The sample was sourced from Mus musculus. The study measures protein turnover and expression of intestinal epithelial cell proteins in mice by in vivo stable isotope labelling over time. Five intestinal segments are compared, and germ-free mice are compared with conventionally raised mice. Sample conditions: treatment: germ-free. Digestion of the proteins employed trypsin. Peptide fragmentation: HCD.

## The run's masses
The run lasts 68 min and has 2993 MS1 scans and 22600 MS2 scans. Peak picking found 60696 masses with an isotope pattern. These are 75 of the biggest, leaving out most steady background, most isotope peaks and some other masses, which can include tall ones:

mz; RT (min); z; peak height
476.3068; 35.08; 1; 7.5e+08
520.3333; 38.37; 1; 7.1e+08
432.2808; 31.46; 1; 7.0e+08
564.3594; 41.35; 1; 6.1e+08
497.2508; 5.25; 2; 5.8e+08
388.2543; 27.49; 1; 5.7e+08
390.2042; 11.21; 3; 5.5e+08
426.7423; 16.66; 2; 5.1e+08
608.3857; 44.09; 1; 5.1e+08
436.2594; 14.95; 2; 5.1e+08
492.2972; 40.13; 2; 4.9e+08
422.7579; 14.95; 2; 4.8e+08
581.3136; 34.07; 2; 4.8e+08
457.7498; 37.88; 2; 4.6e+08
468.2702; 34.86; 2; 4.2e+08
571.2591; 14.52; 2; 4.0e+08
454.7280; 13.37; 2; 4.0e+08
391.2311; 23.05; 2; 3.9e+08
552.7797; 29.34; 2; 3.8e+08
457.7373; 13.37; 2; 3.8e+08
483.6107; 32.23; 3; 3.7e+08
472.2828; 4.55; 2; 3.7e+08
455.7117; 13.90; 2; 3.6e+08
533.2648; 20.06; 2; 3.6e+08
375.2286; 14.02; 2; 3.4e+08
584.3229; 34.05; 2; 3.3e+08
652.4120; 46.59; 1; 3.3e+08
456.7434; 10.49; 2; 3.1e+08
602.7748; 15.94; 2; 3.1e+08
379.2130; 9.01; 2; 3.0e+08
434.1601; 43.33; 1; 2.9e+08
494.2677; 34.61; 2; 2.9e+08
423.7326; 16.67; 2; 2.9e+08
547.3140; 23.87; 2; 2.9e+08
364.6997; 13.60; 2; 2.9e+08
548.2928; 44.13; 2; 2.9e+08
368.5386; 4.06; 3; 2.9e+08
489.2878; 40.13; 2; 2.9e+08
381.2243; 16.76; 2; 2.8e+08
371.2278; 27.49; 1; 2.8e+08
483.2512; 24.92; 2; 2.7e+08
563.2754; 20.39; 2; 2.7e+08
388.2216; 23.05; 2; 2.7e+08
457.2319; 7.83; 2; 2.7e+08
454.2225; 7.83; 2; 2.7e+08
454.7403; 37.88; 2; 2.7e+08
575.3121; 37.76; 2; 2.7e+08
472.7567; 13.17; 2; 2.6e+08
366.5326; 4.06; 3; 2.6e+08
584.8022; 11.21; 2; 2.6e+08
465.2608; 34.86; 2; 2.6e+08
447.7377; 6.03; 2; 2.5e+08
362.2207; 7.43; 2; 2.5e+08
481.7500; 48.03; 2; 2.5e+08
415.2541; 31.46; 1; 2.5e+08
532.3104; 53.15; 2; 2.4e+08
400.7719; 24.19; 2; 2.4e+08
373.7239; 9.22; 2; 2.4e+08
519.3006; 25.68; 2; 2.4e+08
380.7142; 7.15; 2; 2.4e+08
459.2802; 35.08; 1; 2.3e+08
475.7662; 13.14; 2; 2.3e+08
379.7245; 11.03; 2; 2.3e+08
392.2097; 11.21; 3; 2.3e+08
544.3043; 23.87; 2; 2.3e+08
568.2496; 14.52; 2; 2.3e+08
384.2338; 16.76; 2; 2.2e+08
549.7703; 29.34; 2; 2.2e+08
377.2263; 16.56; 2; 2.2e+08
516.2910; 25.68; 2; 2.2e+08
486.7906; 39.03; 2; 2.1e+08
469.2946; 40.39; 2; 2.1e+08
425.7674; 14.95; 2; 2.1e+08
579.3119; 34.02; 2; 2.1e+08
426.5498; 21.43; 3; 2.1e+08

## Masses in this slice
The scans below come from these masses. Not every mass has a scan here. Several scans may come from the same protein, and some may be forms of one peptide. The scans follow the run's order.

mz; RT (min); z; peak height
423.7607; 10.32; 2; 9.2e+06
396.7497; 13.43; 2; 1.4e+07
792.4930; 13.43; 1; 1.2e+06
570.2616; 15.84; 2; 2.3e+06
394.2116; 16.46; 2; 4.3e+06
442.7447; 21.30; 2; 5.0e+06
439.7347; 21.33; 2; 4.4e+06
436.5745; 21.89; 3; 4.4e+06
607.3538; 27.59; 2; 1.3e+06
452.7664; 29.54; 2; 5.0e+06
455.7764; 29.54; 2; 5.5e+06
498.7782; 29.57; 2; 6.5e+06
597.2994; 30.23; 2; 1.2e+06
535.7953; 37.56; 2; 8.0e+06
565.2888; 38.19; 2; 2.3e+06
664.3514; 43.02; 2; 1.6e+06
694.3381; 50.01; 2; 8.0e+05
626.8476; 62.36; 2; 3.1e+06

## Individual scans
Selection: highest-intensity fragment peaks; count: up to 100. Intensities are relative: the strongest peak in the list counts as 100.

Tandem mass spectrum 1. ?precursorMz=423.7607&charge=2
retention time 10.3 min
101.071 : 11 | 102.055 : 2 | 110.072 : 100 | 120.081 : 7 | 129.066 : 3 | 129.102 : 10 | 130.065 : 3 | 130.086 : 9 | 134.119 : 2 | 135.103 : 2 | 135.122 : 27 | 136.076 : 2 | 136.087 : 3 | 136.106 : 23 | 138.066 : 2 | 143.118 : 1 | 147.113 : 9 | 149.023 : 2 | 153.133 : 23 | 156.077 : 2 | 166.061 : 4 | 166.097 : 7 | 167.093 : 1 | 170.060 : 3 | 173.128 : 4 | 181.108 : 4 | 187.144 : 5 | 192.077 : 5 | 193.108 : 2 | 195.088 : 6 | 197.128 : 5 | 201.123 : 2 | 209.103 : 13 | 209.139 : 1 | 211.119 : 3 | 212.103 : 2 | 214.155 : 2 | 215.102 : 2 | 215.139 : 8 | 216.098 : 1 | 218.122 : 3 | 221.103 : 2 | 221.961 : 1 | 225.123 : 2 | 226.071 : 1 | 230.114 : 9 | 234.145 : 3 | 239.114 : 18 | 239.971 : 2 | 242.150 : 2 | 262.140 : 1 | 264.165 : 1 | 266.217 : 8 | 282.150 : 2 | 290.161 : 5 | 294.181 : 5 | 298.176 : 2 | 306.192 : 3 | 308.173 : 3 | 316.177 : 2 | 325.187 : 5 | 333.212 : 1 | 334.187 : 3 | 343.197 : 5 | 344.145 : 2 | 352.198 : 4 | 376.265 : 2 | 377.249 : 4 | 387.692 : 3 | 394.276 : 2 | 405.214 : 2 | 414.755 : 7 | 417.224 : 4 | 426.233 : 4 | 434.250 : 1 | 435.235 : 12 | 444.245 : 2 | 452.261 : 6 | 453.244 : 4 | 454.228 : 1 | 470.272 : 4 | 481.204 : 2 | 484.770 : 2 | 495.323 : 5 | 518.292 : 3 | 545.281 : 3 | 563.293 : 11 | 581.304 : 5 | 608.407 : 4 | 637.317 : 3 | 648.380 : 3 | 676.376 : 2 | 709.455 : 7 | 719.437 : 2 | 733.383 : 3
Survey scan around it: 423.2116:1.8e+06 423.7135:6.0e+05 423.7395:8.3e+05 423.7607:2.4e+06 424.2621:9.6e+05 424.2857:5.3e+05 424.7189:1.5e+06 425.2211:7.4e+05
Likeliest peptide: HTLTQIK(+6.02) [secure]
Annotation: {"imm. Q": 101.071, "imm. H": 110.072, "y1-H2O+": 135.122, "y1-NH3+": 136.106, "y1+": 153.133, "internal TL-CO": 187.144, "internal TL-H2O": 197.128, "a2+": 211.119, "internal TQ-H2O": 212.103, "internal QI-CO": 214.155, "internal TL": 215.139, "b4-H2O++": 218.122, "b2-H2O+": 221.103, "internal TQ": 230.114, "b2+": 239.114, "internal QI": 242.150, "y2+": 266.217, "b5-H2O++": 282.150, "internal LTQ-H2O": 325.187, "b3-H2O+": 334.187, "internal LTQ": 343.197, "b3+": 352.198, "y3-H2O+": 376.265, "y3-NH3+": 377.249, "y3+": 394.276, "prec-H2O++": 414.755, "b4-H2O+": 435.235, "internal TLTQ": 444.245, "b4+": 453.244, "y4+": 495.323, "b5-H2O+": 563.293, "b5+": 581.304, "y5+": 608.407, "b6-H2O+": 676.376, "y6+": 709.455}

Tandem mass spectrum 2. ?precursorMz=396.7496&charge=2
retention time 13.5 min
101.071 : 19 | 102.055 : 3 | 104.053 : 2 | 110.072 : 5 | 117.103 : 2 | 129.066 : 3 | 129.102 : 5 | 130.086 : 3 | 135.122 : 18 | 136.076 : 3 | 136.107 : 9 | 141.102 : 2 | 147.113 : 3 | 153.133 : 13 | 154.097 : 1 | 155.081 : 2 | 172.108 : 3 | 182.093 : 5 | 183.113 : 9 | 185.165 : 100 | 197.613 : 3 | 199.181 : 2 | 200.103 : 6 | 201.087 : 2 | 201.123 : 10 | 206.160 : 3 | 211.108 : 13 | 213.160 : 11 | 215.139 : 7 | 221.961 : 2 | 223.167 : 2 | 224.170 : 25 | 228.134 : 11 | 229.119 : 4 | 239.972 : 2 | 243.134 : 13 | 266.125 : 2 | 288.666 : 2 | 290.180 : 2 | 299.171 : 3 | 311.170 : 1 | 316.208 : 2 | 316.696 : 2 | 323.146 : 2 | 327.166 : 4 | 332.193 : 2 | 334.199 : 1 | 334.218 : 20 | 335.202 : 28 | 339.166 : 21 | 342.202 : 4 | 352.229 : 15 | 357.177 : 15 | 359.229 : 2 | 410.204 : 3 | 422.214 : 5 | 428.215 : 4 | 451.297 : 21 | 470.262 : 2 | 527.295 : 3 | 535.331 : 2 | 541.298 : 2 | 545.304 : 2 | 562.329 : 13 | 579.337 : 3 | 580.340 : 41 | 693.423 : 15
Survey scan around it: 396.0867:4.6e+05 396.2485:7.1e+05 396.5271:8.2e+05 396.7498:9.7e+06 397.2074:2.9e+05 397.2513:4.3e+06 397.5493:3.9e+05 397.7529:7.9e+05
Likeliest peptide: VIEVQAK(+6.02) [secure]
Annotation: {"imm. Q": 101.071, "imm. E": 102.055, "y1-H2O+": 135.122, "y1-NH3+": 136.107, "y1+": 153.133, "internal QA-CO": 172.108, "a2+": 185.165, "internal QA": 200.103, "internal EV-CO": 201.123, "y2-H2O+": 206.160, "internal EV-H2O": 211.108, "b2+": 213.160, "internal IE-CO": 215.139, "y2+": 224.170, "internal VQ": 228.134, "internal EV": 229.119, "internal IE": 243.134, "internal VQA": 299.171, "y3-H2O+": 334.218, "y3-NH3+": 335.202, "internal EVQ-H2O": 339.166, "b3+": 342.202, "y3+": 352.229, "internal EVQ": 357.177, "internal EVQA": 428.215, "y4+": 451.297, "internal IEVQ": 470.262, "y5-H2O+": 562.329, "y5+": 580.340, "y6+": 693.423}

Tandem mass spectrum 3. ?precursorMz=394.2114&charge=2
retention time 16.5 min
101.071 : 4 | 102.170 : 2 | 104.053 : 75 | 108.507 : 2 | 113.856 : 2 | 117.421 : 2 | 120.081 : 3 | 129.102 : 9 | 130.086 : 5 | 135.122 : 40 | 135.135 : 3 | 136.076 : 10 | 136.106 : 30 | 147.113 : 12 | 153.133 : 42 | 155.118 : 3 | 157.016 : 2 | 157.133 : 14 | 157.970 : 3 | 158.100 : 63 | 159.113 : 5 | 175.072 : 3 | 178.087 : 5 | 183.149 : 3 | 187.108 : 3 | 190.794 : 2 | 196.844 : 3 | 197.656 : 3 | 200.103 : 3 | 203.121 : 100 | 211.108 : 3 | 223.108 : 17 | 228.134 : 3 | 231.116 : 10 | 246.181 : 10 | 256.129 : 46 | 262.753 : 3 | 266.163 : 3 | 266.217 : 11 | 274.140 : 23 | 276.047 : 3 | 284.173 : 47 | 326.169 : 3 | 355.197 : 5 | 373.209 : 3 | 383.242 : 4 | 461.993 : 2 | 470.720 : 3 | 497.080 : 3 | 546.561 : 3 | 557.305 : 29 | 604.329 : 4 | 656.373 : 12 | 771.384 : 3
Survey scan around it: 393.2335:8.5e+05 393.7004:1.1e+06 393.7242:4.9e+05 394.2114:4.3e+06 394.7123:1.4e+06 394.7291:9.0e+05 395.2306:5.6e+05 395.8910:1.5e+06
Likeliest peptide: MVSSVMK(+6.02) [secure]
Annotation: {"imm. M": 104.053, "y1-H2O+": 135.122, "y1-NH3+": 136.106, "y1+": 153.133, "internal VS-CO": 159.113, "internal SS": 175.072, "internal VS": 187.108, "a2+": 203.121, "b2+": 231.116, "internal VSS-H2O": 256.129, "y2-H2O+": 266.163, "internal VSS": 274.140, "y2+": 284.173, "internal VSSV": 373.209, "y3+": 383.242, "y5+": 557.305, "y6+": 656.373}

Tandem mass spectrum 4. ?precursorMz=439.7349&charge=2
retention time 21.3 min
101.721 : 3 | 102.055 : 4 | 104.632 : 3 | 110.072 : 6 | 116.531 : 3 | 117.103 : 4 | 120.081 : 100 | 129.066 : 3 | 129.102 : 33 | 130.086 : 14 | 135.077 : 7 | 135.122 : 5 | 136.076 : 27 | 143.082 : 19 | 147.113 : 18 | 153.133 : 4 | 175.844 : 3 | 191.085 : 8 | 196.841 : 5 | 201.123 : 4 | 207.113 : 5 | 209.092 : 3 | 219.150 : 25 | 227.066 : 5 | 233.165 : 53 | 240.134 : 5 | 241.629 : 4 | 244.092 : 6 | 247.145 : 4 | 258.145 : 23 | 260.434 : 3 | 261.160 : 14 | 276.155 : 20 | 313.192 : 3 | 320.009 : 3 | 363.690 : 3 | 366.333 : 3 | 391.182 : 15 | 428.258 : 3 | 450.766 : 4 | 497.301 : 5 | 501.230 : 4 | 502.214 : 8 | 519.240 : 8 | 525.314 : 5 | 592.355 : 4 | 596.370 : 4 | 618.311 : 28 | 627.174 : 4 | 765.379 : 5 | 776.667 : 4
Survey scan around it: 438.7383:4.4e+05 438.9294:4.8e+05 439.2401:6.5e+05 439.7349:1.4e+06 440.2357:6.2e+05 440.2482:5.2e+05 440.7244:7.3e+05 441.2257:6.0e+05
Likeliest peptide: LFVQDEK [secure]
Annotation: {"imm. E": 102.055, "imm. F": 120.081, "y1-H2O+": 129.102, "y1-NH3+": 130.086, "y1+": 147.113, "internal FV-CO": 219.150, "a2+": 233.165, "internal QD": 244.092, "internal FV": 247.145, "y2-H2O+": 258.145, "b2+": 261.160, "y2+": 276.155, "y3+": 391.182, "y4-H2O+": 501.230, "y4-NH3+": 502.214, "y4+": 519.240, "y5+": 618.311, "y6+": 765.379}

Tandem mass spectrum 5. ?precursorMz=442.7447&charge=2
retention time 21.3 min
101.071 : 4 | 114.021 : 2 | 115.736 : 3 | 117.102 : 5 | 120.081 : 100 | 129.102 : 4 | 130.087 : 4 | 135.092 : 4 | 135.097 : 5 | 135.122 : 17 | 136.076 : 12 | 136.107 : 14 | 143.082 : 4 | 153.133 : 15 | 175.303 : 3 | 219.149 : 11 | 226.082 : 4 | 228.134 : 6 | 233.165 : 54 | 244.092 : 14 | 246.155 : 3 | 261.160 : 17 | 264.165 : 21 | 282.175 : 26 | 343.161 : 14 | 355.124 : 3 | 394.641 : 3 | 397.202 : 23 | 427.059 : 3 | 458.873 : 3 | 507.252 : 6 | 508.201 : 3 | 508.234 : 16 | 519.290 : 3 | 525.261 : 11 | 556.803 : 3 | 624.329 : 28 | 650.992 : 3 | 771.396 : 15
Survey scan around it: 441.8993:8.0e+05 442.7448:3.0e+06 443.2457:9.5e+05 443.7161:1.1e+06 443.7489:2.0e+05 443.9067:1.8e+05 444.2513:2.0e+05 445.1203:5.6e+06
Against scan 4, the neutral mass is about 6.02 Da heavier. Shared peaks include scan 4's b2+. Moved by the same mass: that scan's y1+ to 153.133, y2+ to 282.175, y3+ to 397.202, y4+ to 525.261, y5+ to 624.329.
Likeliest peptide: LFVQDEK(+6.02) [secure]
Annotation: {"imm. Q": 101.071, "imm. F": 120.081, "y1-H2O+": 135.122, "y1-NH3+": 136.107, "y1+": 153.133, "internal VQ": 228.134, "a2+": 233.165, "internal QD": 244.092, "b2+": 261.160, "y2-H2O+": 264.165, "y2+": 282.175, "internal VQD": 343.161, "y3+": 397.202, "y4-H2O+": 507.252, "y4-NH3+": 508.234, "y4+": 525.261, "y5+": 624.329, "y6+": 771.396}

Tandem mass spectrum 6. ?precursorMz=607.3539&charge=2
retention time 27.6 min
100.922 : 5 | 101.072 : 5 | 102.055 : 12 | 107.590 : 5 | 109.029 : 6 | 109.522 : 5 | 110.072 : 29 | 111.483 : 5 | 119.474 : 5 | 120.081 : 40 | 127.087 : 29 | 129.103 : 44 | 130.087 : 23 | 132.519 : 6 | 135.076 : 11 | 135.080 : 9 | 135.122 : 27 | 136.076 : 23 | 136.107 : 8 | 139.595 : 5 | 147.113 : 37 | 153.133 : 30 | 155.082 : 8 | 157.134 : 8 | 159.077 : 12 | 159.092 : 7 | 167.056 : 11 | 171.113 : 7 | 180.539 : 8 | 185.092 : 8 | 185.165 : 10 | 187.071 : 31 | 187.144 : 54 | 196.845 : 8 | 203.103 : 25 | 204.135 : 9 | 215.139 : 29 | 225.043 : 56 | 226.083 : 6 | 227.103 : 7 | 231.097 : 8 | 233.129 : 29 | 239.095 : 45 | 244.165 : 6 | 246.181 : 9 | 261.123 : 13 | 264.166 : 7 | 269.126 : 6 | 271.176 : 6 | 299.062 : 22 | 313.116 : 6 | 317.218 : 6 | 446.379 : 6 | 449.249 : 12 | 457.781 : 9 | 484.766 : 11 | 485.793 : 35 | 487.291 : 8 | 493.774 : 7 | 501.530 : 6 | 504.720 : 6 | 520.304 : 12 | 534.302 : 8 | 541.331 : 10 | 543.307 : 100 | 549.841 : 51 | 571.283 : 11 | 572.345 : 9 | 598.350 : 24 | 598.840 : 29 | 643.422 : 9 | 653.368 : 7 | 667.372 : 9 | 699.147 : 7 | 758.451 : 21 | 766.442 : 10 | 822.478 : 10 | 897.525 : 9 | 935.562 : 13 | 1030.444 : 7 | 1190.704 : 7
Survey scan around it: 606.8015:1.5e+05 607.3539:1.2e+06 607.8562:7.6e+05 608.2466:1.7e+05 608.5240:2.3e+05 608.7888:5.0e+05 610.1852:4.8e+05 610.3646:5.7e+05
Likeliest peptide: DAIRDGLRAVK [favoured] or DALRDGLRAVK [outside chance]
Mass alone cannot separate the I and L versions.
Annotation (best match): {"y1-H2O+": 129.103, "y1-NH3+": 130.087, "y1+": 147.113, "a2+": 159.077, "b2+": 187.071, "y2+": 246.181, "y3+": 317.218, "b8++": 449.249, "y8++": 457.781, "b9++": 484.766, "b10++": 534.302, "y10-NH3++": 541.331, "y10++": 549.841, "b5+": 571.283, "prec-H2O++": 598.350, "prec-NH3++": 598.840, "y6+": 643.422, "y7+": 758.451, "y8-NH3+": 897.525}

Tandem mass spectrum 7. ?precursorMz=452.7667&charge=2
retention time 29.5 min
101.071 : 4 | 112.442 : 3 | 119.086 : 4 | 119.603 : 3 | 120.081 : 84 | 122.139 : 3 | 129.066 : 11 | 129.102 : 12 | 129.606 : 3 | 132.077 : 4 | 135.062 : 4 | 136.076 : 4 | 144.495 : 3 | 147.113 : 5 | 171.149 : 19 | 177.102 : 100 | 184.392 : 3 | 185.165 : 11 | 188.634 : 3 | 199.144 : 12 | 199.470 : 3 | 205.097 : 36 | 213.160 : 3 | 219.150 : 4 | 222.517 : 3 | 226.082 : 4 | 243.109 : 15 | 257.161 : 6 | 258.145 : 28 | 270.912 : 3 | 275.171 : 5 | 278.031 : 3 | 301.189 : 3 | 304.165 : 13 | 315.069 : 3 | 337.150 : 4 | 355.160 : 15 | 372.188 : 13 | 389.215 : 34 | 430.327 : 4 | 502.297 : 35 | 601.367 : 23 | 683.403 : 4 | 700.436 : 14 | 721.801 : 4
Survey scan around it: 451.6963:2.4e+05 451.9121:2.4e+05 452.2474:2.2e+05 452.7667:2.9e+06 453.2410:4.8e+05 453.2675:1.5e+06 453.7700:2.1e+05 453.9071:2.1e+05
Likeliest peptide: GFVVINQK [secure]
Annotation: {"imm. Q": 101.071, "imm. F": 120.081, "y1-H2O+": 129.102, "y1+": 147.113, "internal VV-CO": 171.149, "a2+": 177.102, "internal VI-CO": 185.165, "internal VV": 199.144, "b2+": 205.097, "internal VI": 213.160, "internal NQ": 243.109, "y2-H2O+": 257.161, "y2-NH3+": 258.145, "y2+": 275.171, "y5++": 301.189, "b3+": 304.165, "y3-NH3+": 372.188, "y3+": 389.215, "y4+": 502.297, "y5+": 601.367, "y6-NH3+": 683.403, "y6+": 700.436}

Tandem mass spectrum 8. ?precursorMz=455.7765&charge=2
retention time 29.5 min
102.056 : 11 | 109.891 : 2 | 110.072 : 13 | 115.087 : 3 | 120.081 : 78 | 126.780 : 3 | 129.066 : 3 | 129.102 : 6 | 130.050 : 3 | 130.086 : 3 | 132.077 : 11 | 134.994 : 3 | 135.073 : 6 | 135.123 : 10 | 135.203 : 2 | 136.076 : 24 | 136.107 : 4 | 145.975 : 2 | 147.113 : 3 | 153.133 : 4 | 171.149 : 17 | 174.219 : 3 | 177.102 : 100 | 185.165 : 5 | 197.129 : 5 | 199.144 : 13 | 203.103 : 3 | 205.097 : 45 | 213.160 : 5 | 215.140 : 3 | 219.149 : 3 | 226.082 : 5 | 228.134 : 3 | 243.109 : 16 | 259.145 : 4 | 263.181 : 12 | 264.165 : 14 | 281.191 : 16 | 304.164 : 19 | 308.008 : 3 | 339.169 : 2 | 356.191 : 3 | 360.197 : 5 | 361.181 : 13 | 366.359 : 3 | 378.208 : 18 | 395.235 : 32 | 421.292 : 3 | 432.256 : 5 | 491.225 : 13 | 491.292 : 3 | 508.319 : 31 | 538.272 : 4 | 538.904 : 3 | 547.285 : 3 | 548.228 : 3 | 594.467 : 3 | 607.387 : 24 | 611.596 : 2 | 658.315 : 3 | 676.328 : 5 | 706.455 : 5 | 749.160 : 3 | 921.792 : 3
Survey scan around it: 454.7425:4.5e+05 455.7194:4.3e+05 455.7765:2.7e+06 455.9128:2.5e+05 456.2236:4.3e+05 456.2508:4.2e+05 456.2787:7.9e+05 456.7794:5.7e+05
Against scan 7, the neutral mass is about 6.02 Da heavier. Recurring here: scan 7's b2+ and b3+. Shifted by that mass: that scan's y1+ to 153.133, y2+ to 281.191, y3+ to 395.235, y4+ to 508.319, y5+ to 607.387.
Likeliest peptide: GFVVINQK(+6.02) [secure]
Annotation: {"imm. F": 120.081, "y1-H2O+": 135.123, "y1-NH3+": 136.107, "y1+": 153.133, "internal VV-CO": 171.149, "a2+": 177.102, "internal VI-CO": 185.165, "internal VV": 199.144, "b2+": 205.097, "internal VI": 213.160, "internal IN": 228.134, "internal NQ": 243.109, "y2-H2O+": 263.181, "y2-NH3+": 264.165, "y2+": 281.191, "b3+": 304.164, "internal INQ": 356.191, "y3-NH3+": 378.208, "y3+": 395.235, "y4-NH3+": 491.292, "y4+": 508.319, "y5+": 607.387, "y6+": 706.455}

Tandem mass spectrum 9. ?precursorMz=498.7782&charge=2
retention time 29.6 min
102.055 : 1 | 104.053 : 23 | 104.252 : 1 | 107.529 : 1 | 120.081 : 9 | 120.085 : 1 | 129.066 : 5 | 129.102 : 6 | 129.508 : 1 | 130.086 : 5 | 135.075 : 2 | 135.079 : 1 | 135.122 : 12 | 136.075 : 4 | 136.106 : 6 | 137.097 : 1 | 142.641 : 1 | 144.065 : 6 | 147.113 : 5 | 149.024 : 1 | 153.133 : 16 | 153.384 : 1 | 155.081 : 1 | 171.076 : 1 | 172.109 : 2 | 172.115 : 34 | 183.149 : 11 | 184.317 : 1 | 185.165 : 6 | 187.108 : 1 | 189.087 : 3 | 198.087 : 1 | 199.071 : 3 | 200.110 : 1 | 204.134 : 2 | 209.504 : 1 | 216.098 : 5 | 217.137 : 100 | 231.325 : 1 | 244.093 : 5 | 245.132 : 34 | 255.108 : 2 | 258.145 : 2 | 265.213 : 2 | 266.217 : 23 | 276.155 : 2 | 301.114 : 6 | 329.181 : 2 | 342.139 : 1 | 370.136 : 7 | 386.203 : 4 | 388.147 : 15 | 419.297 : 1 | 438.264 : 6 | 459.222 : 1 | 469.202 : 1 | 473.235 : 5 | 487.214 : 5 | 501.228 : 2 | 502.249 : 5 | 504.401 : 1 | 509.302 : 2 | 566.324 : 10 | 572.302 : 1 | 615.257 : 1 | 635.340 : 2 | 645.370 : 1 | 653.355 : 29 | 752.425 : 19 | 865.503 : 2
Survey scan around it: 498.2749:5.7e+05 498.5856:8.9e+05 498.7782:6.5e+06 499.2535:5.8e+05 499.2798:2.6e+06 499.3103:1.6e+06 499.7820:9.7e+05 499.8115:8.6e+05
Likeliest peptide: MLVSGAGDIK(+6.02) [secure]
Annotation: {"imm. M": 104.053, "internal GA": 129.066, "y1-H2O+": 135.122, "y1-NH3+": 136.106, "y1+": 153.133, "internal VS": 187.108, "internal SGA-H2O": 198.087, "internal SGA": 216.098, "a2+": 217.137, "internal AGD": 244.093, "b2+": 245.132, "y2+": 266.217, "internal GAGD": 301.114, "y4+": 438.264, "y5+": 509.302, "y6+": 566.324, "y7-H2O+": 635.340, "y7+": 653.355, "y8+": 752.425, "y9+": 865.503}

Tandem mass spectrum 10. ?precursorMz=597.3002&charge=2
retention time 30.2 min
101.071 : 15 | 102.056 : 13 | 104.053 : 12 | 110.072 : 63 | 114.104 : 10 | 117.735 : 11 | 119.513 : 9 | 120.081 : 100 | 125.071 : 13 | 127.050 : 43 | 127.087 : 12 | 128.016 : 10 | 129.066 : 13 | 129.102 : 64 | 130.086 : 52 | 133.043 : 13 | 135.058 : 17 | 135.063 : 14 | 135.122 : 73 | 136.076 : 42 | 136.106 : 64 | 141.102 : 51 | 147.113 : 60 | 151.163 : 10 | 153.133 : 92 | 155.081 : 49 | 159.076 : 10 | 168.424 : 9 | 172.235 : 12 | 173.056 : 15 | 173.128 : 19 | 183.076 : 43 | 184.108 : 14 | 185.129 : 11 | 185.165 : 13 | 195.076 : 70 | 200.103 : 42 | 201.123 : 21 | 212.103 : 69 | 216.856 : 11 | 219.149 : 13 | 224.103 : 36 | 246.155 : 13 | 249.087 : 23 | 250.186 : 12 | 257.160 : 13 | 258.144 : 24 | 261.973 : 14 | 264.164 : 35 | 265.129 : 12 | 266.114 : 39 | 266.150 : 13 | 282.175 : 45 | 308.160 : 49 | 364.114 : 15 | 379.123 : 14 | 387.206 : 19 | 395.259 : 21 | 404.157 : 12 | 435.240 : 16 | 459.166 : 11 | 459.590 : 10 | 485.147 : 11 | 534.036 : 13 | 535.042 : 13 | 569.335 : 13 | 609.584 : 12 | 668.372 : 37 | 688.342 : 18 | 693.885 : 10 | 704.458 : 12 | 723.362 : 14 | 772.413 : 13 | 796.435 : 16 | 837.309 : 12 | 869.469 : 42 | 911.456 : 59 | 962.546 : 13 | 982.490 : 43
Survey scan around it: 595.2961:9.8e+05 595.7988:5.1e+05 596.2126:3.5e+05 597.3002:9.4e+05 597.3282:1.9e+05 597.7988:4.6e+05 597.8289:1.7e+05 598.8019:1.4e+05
Likeliest peptide: NPADGAC(+57.02)LLEK(+6.02) [secure]
Annotation: {"imm. E": 102.056, "imm. C(cam)": 133.043, "y1-H2O+": 135.122, "y1-NH3+": 136.106, "y1+": 153.133, "a2+": 184.108, "b2-NH3+": 195.076, "b2+": 212.103, "y2-H2O+": 264.164, "b3-H2O+": 265.129, "b3-NH3+": 266.114, "y2+": 282.175, "internal C(+57.02)LL": 387.206, "y3+": 395.259, "y5+": 668.372, "y7+": 796.435, "y8+": 911.456, "y9+": 982.490}

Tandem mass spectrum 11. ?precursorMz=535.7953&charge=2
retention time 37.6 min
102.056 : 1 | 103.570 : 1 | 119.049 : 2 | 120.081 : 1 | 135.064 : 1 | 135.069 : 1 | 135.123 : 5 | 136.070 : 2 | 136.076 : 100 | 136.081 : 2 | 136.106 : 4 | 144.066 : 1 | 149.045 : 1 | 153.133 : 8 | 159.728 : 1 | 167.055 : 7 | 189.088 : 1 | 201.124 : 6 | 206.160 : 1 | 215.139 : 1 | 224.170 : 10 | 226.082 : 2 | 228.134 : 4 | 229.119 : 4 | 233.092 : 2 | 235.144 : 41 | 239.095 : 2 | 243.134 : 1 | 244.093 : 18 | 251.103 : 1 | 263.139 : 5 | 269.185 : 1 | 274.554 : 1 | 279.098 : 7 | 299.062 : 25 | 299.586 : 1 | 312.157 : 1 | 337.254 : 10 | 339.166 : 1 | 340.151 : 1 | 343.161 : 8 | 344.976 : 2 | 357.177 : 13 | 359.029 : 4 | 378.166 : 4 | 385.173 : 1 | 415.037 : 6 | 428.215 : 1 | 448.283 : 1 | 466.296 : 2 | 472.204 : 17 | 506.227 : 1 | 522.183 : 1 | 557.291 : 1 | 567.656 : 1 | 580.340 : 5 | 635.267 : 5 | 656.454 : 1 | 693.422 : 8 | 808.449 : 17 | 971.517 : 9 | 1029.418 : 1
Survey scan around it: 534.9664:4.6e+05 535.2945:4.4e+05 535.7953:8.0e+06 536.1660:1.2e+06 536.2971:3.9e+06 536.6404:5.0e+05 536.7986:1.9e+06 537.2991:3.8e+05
Likeliest peptide: VYDLNEIAK(+6.02) [secure]
Annotation: {"imm. E": 102.056, "y1-H2O+": 135.123, "imm. Y": 136.076, "y1-NH3+": 136.106, "y1+": 153.133, "internal DL-CO": 201.124, "y2-H2O+": 206.160, "internal EI-CO": 215.139, "y2+": 224.170, "internal NE-H2O": 226.082, "internal LN": 228.134, "internal DL": 229.119, "a2+": 235.144, "internal EI": 243.134, "internal NE": 244.093, "internal YD-CO": 251.103, "b2+": 263.139, "internal YD": 279.098, "y3+": 337.254, "internal LNE-H2O": 339.166, "internal DLN": 343.161, "internal LNE": 357.177, "b3+": 378.166, "internal NEIA": 428.215, "y4-H2O+": 448.283, "y4+": 466.296, "internal DLNE": 472.204, "internal YDLN": 506.227, "y5+": 580.340, "y6+": 693.422, "y7+": 808.449, "y8+": 971.517}

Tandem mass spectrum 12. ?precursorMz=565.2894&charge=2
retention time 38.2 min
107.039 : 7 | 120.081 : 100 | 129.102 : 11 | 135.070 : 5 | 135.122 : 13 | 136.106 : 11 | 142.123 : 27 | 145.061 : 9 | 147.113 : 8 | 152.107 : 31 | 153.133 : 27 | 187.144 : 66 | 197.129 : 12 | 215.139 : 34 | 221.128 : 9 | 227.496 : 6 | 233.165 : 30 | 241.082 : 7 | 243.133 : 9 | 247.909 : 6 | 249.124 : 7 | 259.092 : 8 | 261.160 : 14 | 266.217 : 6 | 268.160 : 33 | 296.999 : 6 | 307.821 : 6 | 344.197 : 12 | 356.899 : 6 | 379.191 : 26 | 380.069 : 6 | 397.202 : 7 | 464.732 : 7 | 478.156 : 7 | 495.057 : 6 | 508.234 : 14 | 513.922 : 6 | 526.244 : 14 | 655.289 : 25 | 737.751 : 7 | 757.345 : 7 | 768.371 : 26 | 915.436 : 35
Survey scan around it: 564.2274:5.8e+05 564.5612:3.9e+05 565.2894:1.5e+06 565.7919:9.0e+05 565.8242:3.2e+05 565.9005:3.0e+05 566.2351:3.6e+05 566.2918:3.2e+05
Likeliest peptide: LTFLEEEDK(+6.02) [secure]
Annotation: {"imm. F": 120.081, "y1-H2O+": 135.122, "y1-NH3+": 136.106, "y1+": 153.133, "a2+": 187.144, "b2-H2O+": 197.129, "b2+": 215.139, "internal TF-CO": 221.128, "internal FL-CO": 233.165, "internal EE-H2O": 241.082, "internal LE": 243.133, "internal TF": 249.124, "internal EE": 259.092, "internal FL": 261.160, "y2+": 268.160, "b3-H2O+": 344.197, "y3-H2O+": 379.191, "y3+": 397.202, "y4-H2O+": 508.234, "y4+": 526.244, "y5+": 655.289, "y6+": 768.371, "y7+": 915.436}

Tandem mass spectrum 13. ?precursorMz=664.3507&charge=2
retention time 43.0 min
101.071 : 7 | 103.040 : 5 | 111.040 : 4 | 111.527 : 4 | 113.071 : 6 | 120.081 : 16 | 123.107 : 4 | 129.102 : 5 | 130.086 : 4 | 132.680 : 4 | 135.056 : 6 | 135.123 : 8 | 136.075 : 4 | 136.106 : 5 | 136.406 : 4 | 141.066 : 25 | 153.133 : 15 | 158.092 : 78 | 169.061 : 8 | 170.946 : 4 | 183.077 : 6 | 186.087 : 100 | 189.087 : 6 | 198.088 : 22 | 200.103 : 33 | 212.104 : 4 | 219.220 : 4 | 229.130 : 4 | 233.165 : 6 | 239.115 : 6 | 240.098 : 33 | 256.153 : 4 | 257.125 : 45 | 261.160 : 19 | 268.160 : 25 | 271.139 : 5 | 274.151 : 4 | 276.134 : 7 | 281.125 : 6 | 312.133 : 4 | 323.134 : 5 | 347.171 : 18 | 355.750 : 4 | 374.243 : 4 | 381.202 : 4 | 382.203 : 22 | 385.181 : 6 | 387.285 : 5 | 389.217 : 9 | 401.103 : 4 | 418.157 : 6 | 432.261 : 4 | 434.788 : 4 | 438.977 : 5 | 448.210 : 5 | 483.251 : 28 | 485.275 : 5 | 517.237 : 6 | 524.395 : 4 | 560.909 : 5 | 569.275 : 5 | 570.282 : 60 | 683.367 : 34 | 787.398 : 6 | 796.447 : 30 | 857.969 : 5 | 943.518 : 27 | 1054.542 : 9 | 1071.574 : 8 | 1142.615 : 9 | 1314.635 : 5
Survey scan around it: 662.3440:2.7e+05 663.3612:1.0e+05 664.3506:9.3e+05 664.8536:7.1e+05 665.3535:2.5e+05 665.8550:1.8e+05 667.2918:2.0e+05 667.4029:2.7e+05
Likeliest peptide: NAAQFLLSTNDK(+6.02) [secure]
Annotation: {"imm. Q": 101.071, "imm. F": 120.081, "y1-H2O+": 135.123, "y1-NH3+": 136.106, "y1+": 153.133, "a2+": 158.092, "b2-NH3+": 169.061, "b2+": 186.087, "internal ST": 189.087, "internal AQ": 200.103, "a3+": 229.130, "internal FL-CO": 233.165, "b3-H2O+": 239.115, "b3-NH3+": 240.098, "b3+": 257.125, "internal FL": 261.160, "y2+": 268.160, "internal AAQ": 271.139, "internal QF": 276.134, "internal AQF": 347.171, "internal FLL": 374.243, "y3+": 382.203, "b4+": 385.181, "internal QFL": 389.217, "internal STND": 418.157, "y4+": 483.251, "y5+": 570.282, "y6+": 683.367, "y7+": 796.447, "y8+": 943.518, "y9-NH3+": 1054.542, "y9+": 1071.574, "y10+": 1142.615}

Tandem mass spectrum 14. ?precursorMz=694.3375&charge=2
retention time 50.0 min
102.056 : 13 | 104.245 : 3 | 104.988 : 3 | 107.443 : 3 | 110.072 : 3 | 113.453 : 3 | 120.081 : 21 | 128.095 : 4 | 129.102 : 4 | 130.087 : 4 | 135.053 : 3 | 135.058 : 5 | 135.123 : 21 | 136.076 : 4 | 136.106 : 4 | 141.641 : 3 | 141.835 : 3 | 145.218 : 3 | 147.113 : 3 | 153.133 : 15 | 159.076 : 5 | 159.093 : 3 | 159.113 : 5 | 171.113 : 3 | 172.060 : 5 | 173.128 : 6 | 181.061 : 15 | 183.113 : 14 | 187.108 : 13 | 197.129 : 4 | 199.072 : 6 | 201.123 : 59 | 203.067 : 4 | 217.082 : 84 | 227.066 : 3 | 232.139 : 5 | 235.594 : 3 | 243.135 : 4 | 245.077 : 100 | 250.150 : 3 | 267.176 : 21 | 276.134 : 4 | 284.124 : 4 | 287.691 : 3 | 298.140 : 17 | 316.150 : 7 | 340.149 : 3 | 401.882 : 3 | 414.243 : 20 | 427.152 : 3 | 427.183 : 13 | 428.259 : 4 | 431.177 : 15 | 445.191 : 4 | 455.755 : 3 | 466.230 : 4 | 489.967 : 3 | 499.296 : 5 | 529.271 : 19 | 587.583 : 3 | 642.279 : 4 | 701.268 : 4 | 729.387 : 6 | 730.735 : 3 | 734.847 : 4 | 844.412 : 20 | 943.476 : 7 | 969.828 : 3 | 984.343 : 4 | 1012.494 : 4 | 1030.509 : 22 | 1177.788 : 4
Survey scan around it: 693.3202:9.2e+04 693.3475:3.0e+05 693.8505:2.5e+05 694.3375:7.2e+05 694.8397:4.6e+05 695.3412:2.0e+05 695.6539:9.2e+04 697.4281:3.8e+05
Likeliest peptide: DEISVDSLDFNK(+6.02) [secure]
Annotation: {"imm. E": 102.056, "imm. F": 120.081, "y1-H2O+": 135.123, "y1-NH3+": 136.106, "y1+": 153.133, "internal SV-CO": 159.113, "internal IS-CO": 173.128, "internal IS-H2O": 183.113, "internal SV": 187.108, "internal IS": 201.123, "internal DS": 203.067, "a2+": 217.082, "b2-H2O+": 227.066, "internal EI": 243.135, "b2+": 245.077, "y2-NH3+": 250.150, "y2+": 267.176, "internal DSL-H2O": 298.140, "internal DSL": 316.150, "b3-H2O+": 340.149, "y3+": 414.243, "b4-H2O+": 427.183, "internal DSLD": 431.177, "b4+": 445.191, "y4+": 529.271, "y6+": 729.387, "y7+": 844.412, "y8+": 943.476, "y9-H2O+": 1012.494, "y9+": 1030.509}

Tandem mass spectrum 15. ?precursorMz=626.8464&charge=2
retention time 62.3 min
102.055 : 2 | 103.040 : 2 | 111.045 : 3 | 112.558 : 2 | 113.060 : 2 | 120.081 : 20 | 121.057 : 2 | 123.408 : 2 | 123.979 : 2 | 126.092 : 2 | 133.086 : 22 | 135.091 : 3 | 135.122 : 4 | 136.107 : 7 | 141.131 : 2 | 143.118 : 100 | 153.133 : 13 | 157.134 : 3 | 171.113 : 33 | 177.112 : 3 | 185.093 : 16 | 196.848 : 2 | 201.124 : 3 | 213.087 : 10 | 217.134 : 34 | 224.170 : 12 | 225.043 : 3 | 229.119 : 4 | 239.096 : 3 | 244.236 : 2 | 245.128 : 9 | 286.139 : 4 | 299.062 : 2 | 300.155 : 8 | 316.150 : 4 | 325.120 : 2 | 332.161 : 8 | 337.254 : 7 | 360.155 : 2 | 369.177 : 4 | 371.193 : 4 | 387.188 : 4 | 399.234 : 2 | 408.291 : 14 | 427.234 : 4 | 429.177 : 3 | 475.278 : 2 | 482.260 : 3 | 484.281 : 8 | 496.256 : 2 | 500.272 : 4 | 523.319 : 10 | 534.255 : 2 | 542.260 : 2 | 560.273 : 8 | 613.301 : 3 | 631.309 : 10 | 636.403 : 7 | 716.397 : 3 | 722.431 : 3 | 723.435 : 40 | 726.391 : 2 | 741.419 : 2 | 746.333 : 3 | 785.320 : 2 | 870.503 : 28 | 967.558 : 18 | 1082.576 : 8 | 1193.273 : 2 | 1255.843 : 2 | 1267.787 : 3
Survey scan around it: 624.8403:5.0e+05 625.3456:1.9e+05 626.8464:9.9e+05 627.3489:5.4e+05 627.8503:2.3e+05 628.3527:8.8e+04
Likeliest peptide: GIDPFSLDALAK(+6.02) [secure]
Annotation: {"imm. F": 120.081, "y1-H2O+": 135.122, "y1-NH3+": 136.107, "a2+": 143.118, "y1+": 153.133, "b2+": 171.113, "internal DP-CO": 185.093, "internal SL": 201.124, "internal DP": 213.087, "internal PF-CO": 217.134, "y2+": 224.170, "internal ID": 229.119, "internal PF": 245.128, "b3+": 286.139, "internal LDA": 300.155, "internal SLD": 316.150, "internal PFS": 332.161, "y3+": 337.254, "internal DPF": 360.155, "internal DALA": 371.193, "internal SLDA": 387.188, "y4+": 408.291, "y9-H2O++": 475.278, "y9++": 484.281, "y5+": 523.319, "internal PFSLD": 560.273, "internal PFSLDA": 631.309, "y6+": 636.403, "y7+": 723.435, "y8+": 870.503, "y9+": 967.558, "y10+": 1082.576}

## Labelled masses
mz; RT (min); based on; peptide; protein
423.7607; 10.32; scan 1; HTLTQIK(+6.02); Cct6a
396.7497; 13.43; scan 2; VIEVQAK(+6.02); Ester hydrolase C11orf54 homolog (Q91V76)
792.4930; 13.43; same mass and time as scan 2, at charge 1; VIEVQAK(+6.02); Ester hydrolase C11orf54 homolog (Q91V76)
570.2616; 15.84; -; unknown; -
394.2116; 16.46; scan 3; MVSSVMK(+6.02); Hpcal1 (or a close relative)
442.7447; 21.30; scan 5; LFVQDEK(+6.02); Dpp3
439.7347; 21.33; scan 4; LFVQDEK; Dpp3
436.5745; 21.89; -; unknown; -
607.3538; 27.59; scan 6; DAIRDGLRAVK (I or L uncertain); Cct6a (or a close relative)
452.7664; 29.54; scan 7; GFVVINQK; Cct6a (or a close relative)
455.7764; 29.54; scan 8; GFVVINQK(+6.02); Cct6a (or a close relative)
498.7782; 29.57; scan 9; MLVSGAGDIK(+6.02); Cct6a (or a close relative)
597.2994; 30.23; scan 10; NPADGAC(+57.02)LLEK(+6.02); Ester hydrolase C11orf54 homolog (Q91V76)
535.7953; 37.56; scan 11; VYDLNEIAK(+6.02); Ester hydrolase C11orf54 homolog (Q91V76)
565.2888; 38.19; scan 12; LTFLEEEDK(+6.02); Dpp3
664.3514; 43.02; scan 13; NAAQFLLSTNDK(+6.02); Ppp2r2a
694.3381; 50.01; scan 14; DEISVDSLDFNK(+6.02); Ppp2r2a (or a close relative)
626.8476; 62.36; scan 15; GIDPFSLDALAK(+6.02); Cct6a

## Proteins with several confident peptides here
- Scans 1, 6, 7, 8, 9 and 15: 5 peptides of T-complex protein 1 subunit zeta (Cct6a, P80317). These scans cover residues 46-55, 288-307 and 382-399 of its 531 residues. 3 of the peptides could also come from a close relative.
- Scans 2, 10 and 11: 3 peptides of Ester hydrolase C11orf54 homolog (Q91V76). These scans cover residues 77-85, 134-144 and 170-176 of its 315 residues.
- Scans 4, 5 and 12: 2 peptides of Dipeptidyl peptidase 3 (Dpp3, Q99KK7). These scans cover residues 424-432 and 460-466 of its 738 residues.
- Scans 13 and 14: 2 peptides of Serine/threonine-protein phosphatase 2A 55 kDa regulatory subunit B alpha isoform (Ppp2r2a, Q6P1F6). These scans cover residues 106-117 and 406-417 of its 447 residues. 1 of the peptides could also come from a close relative.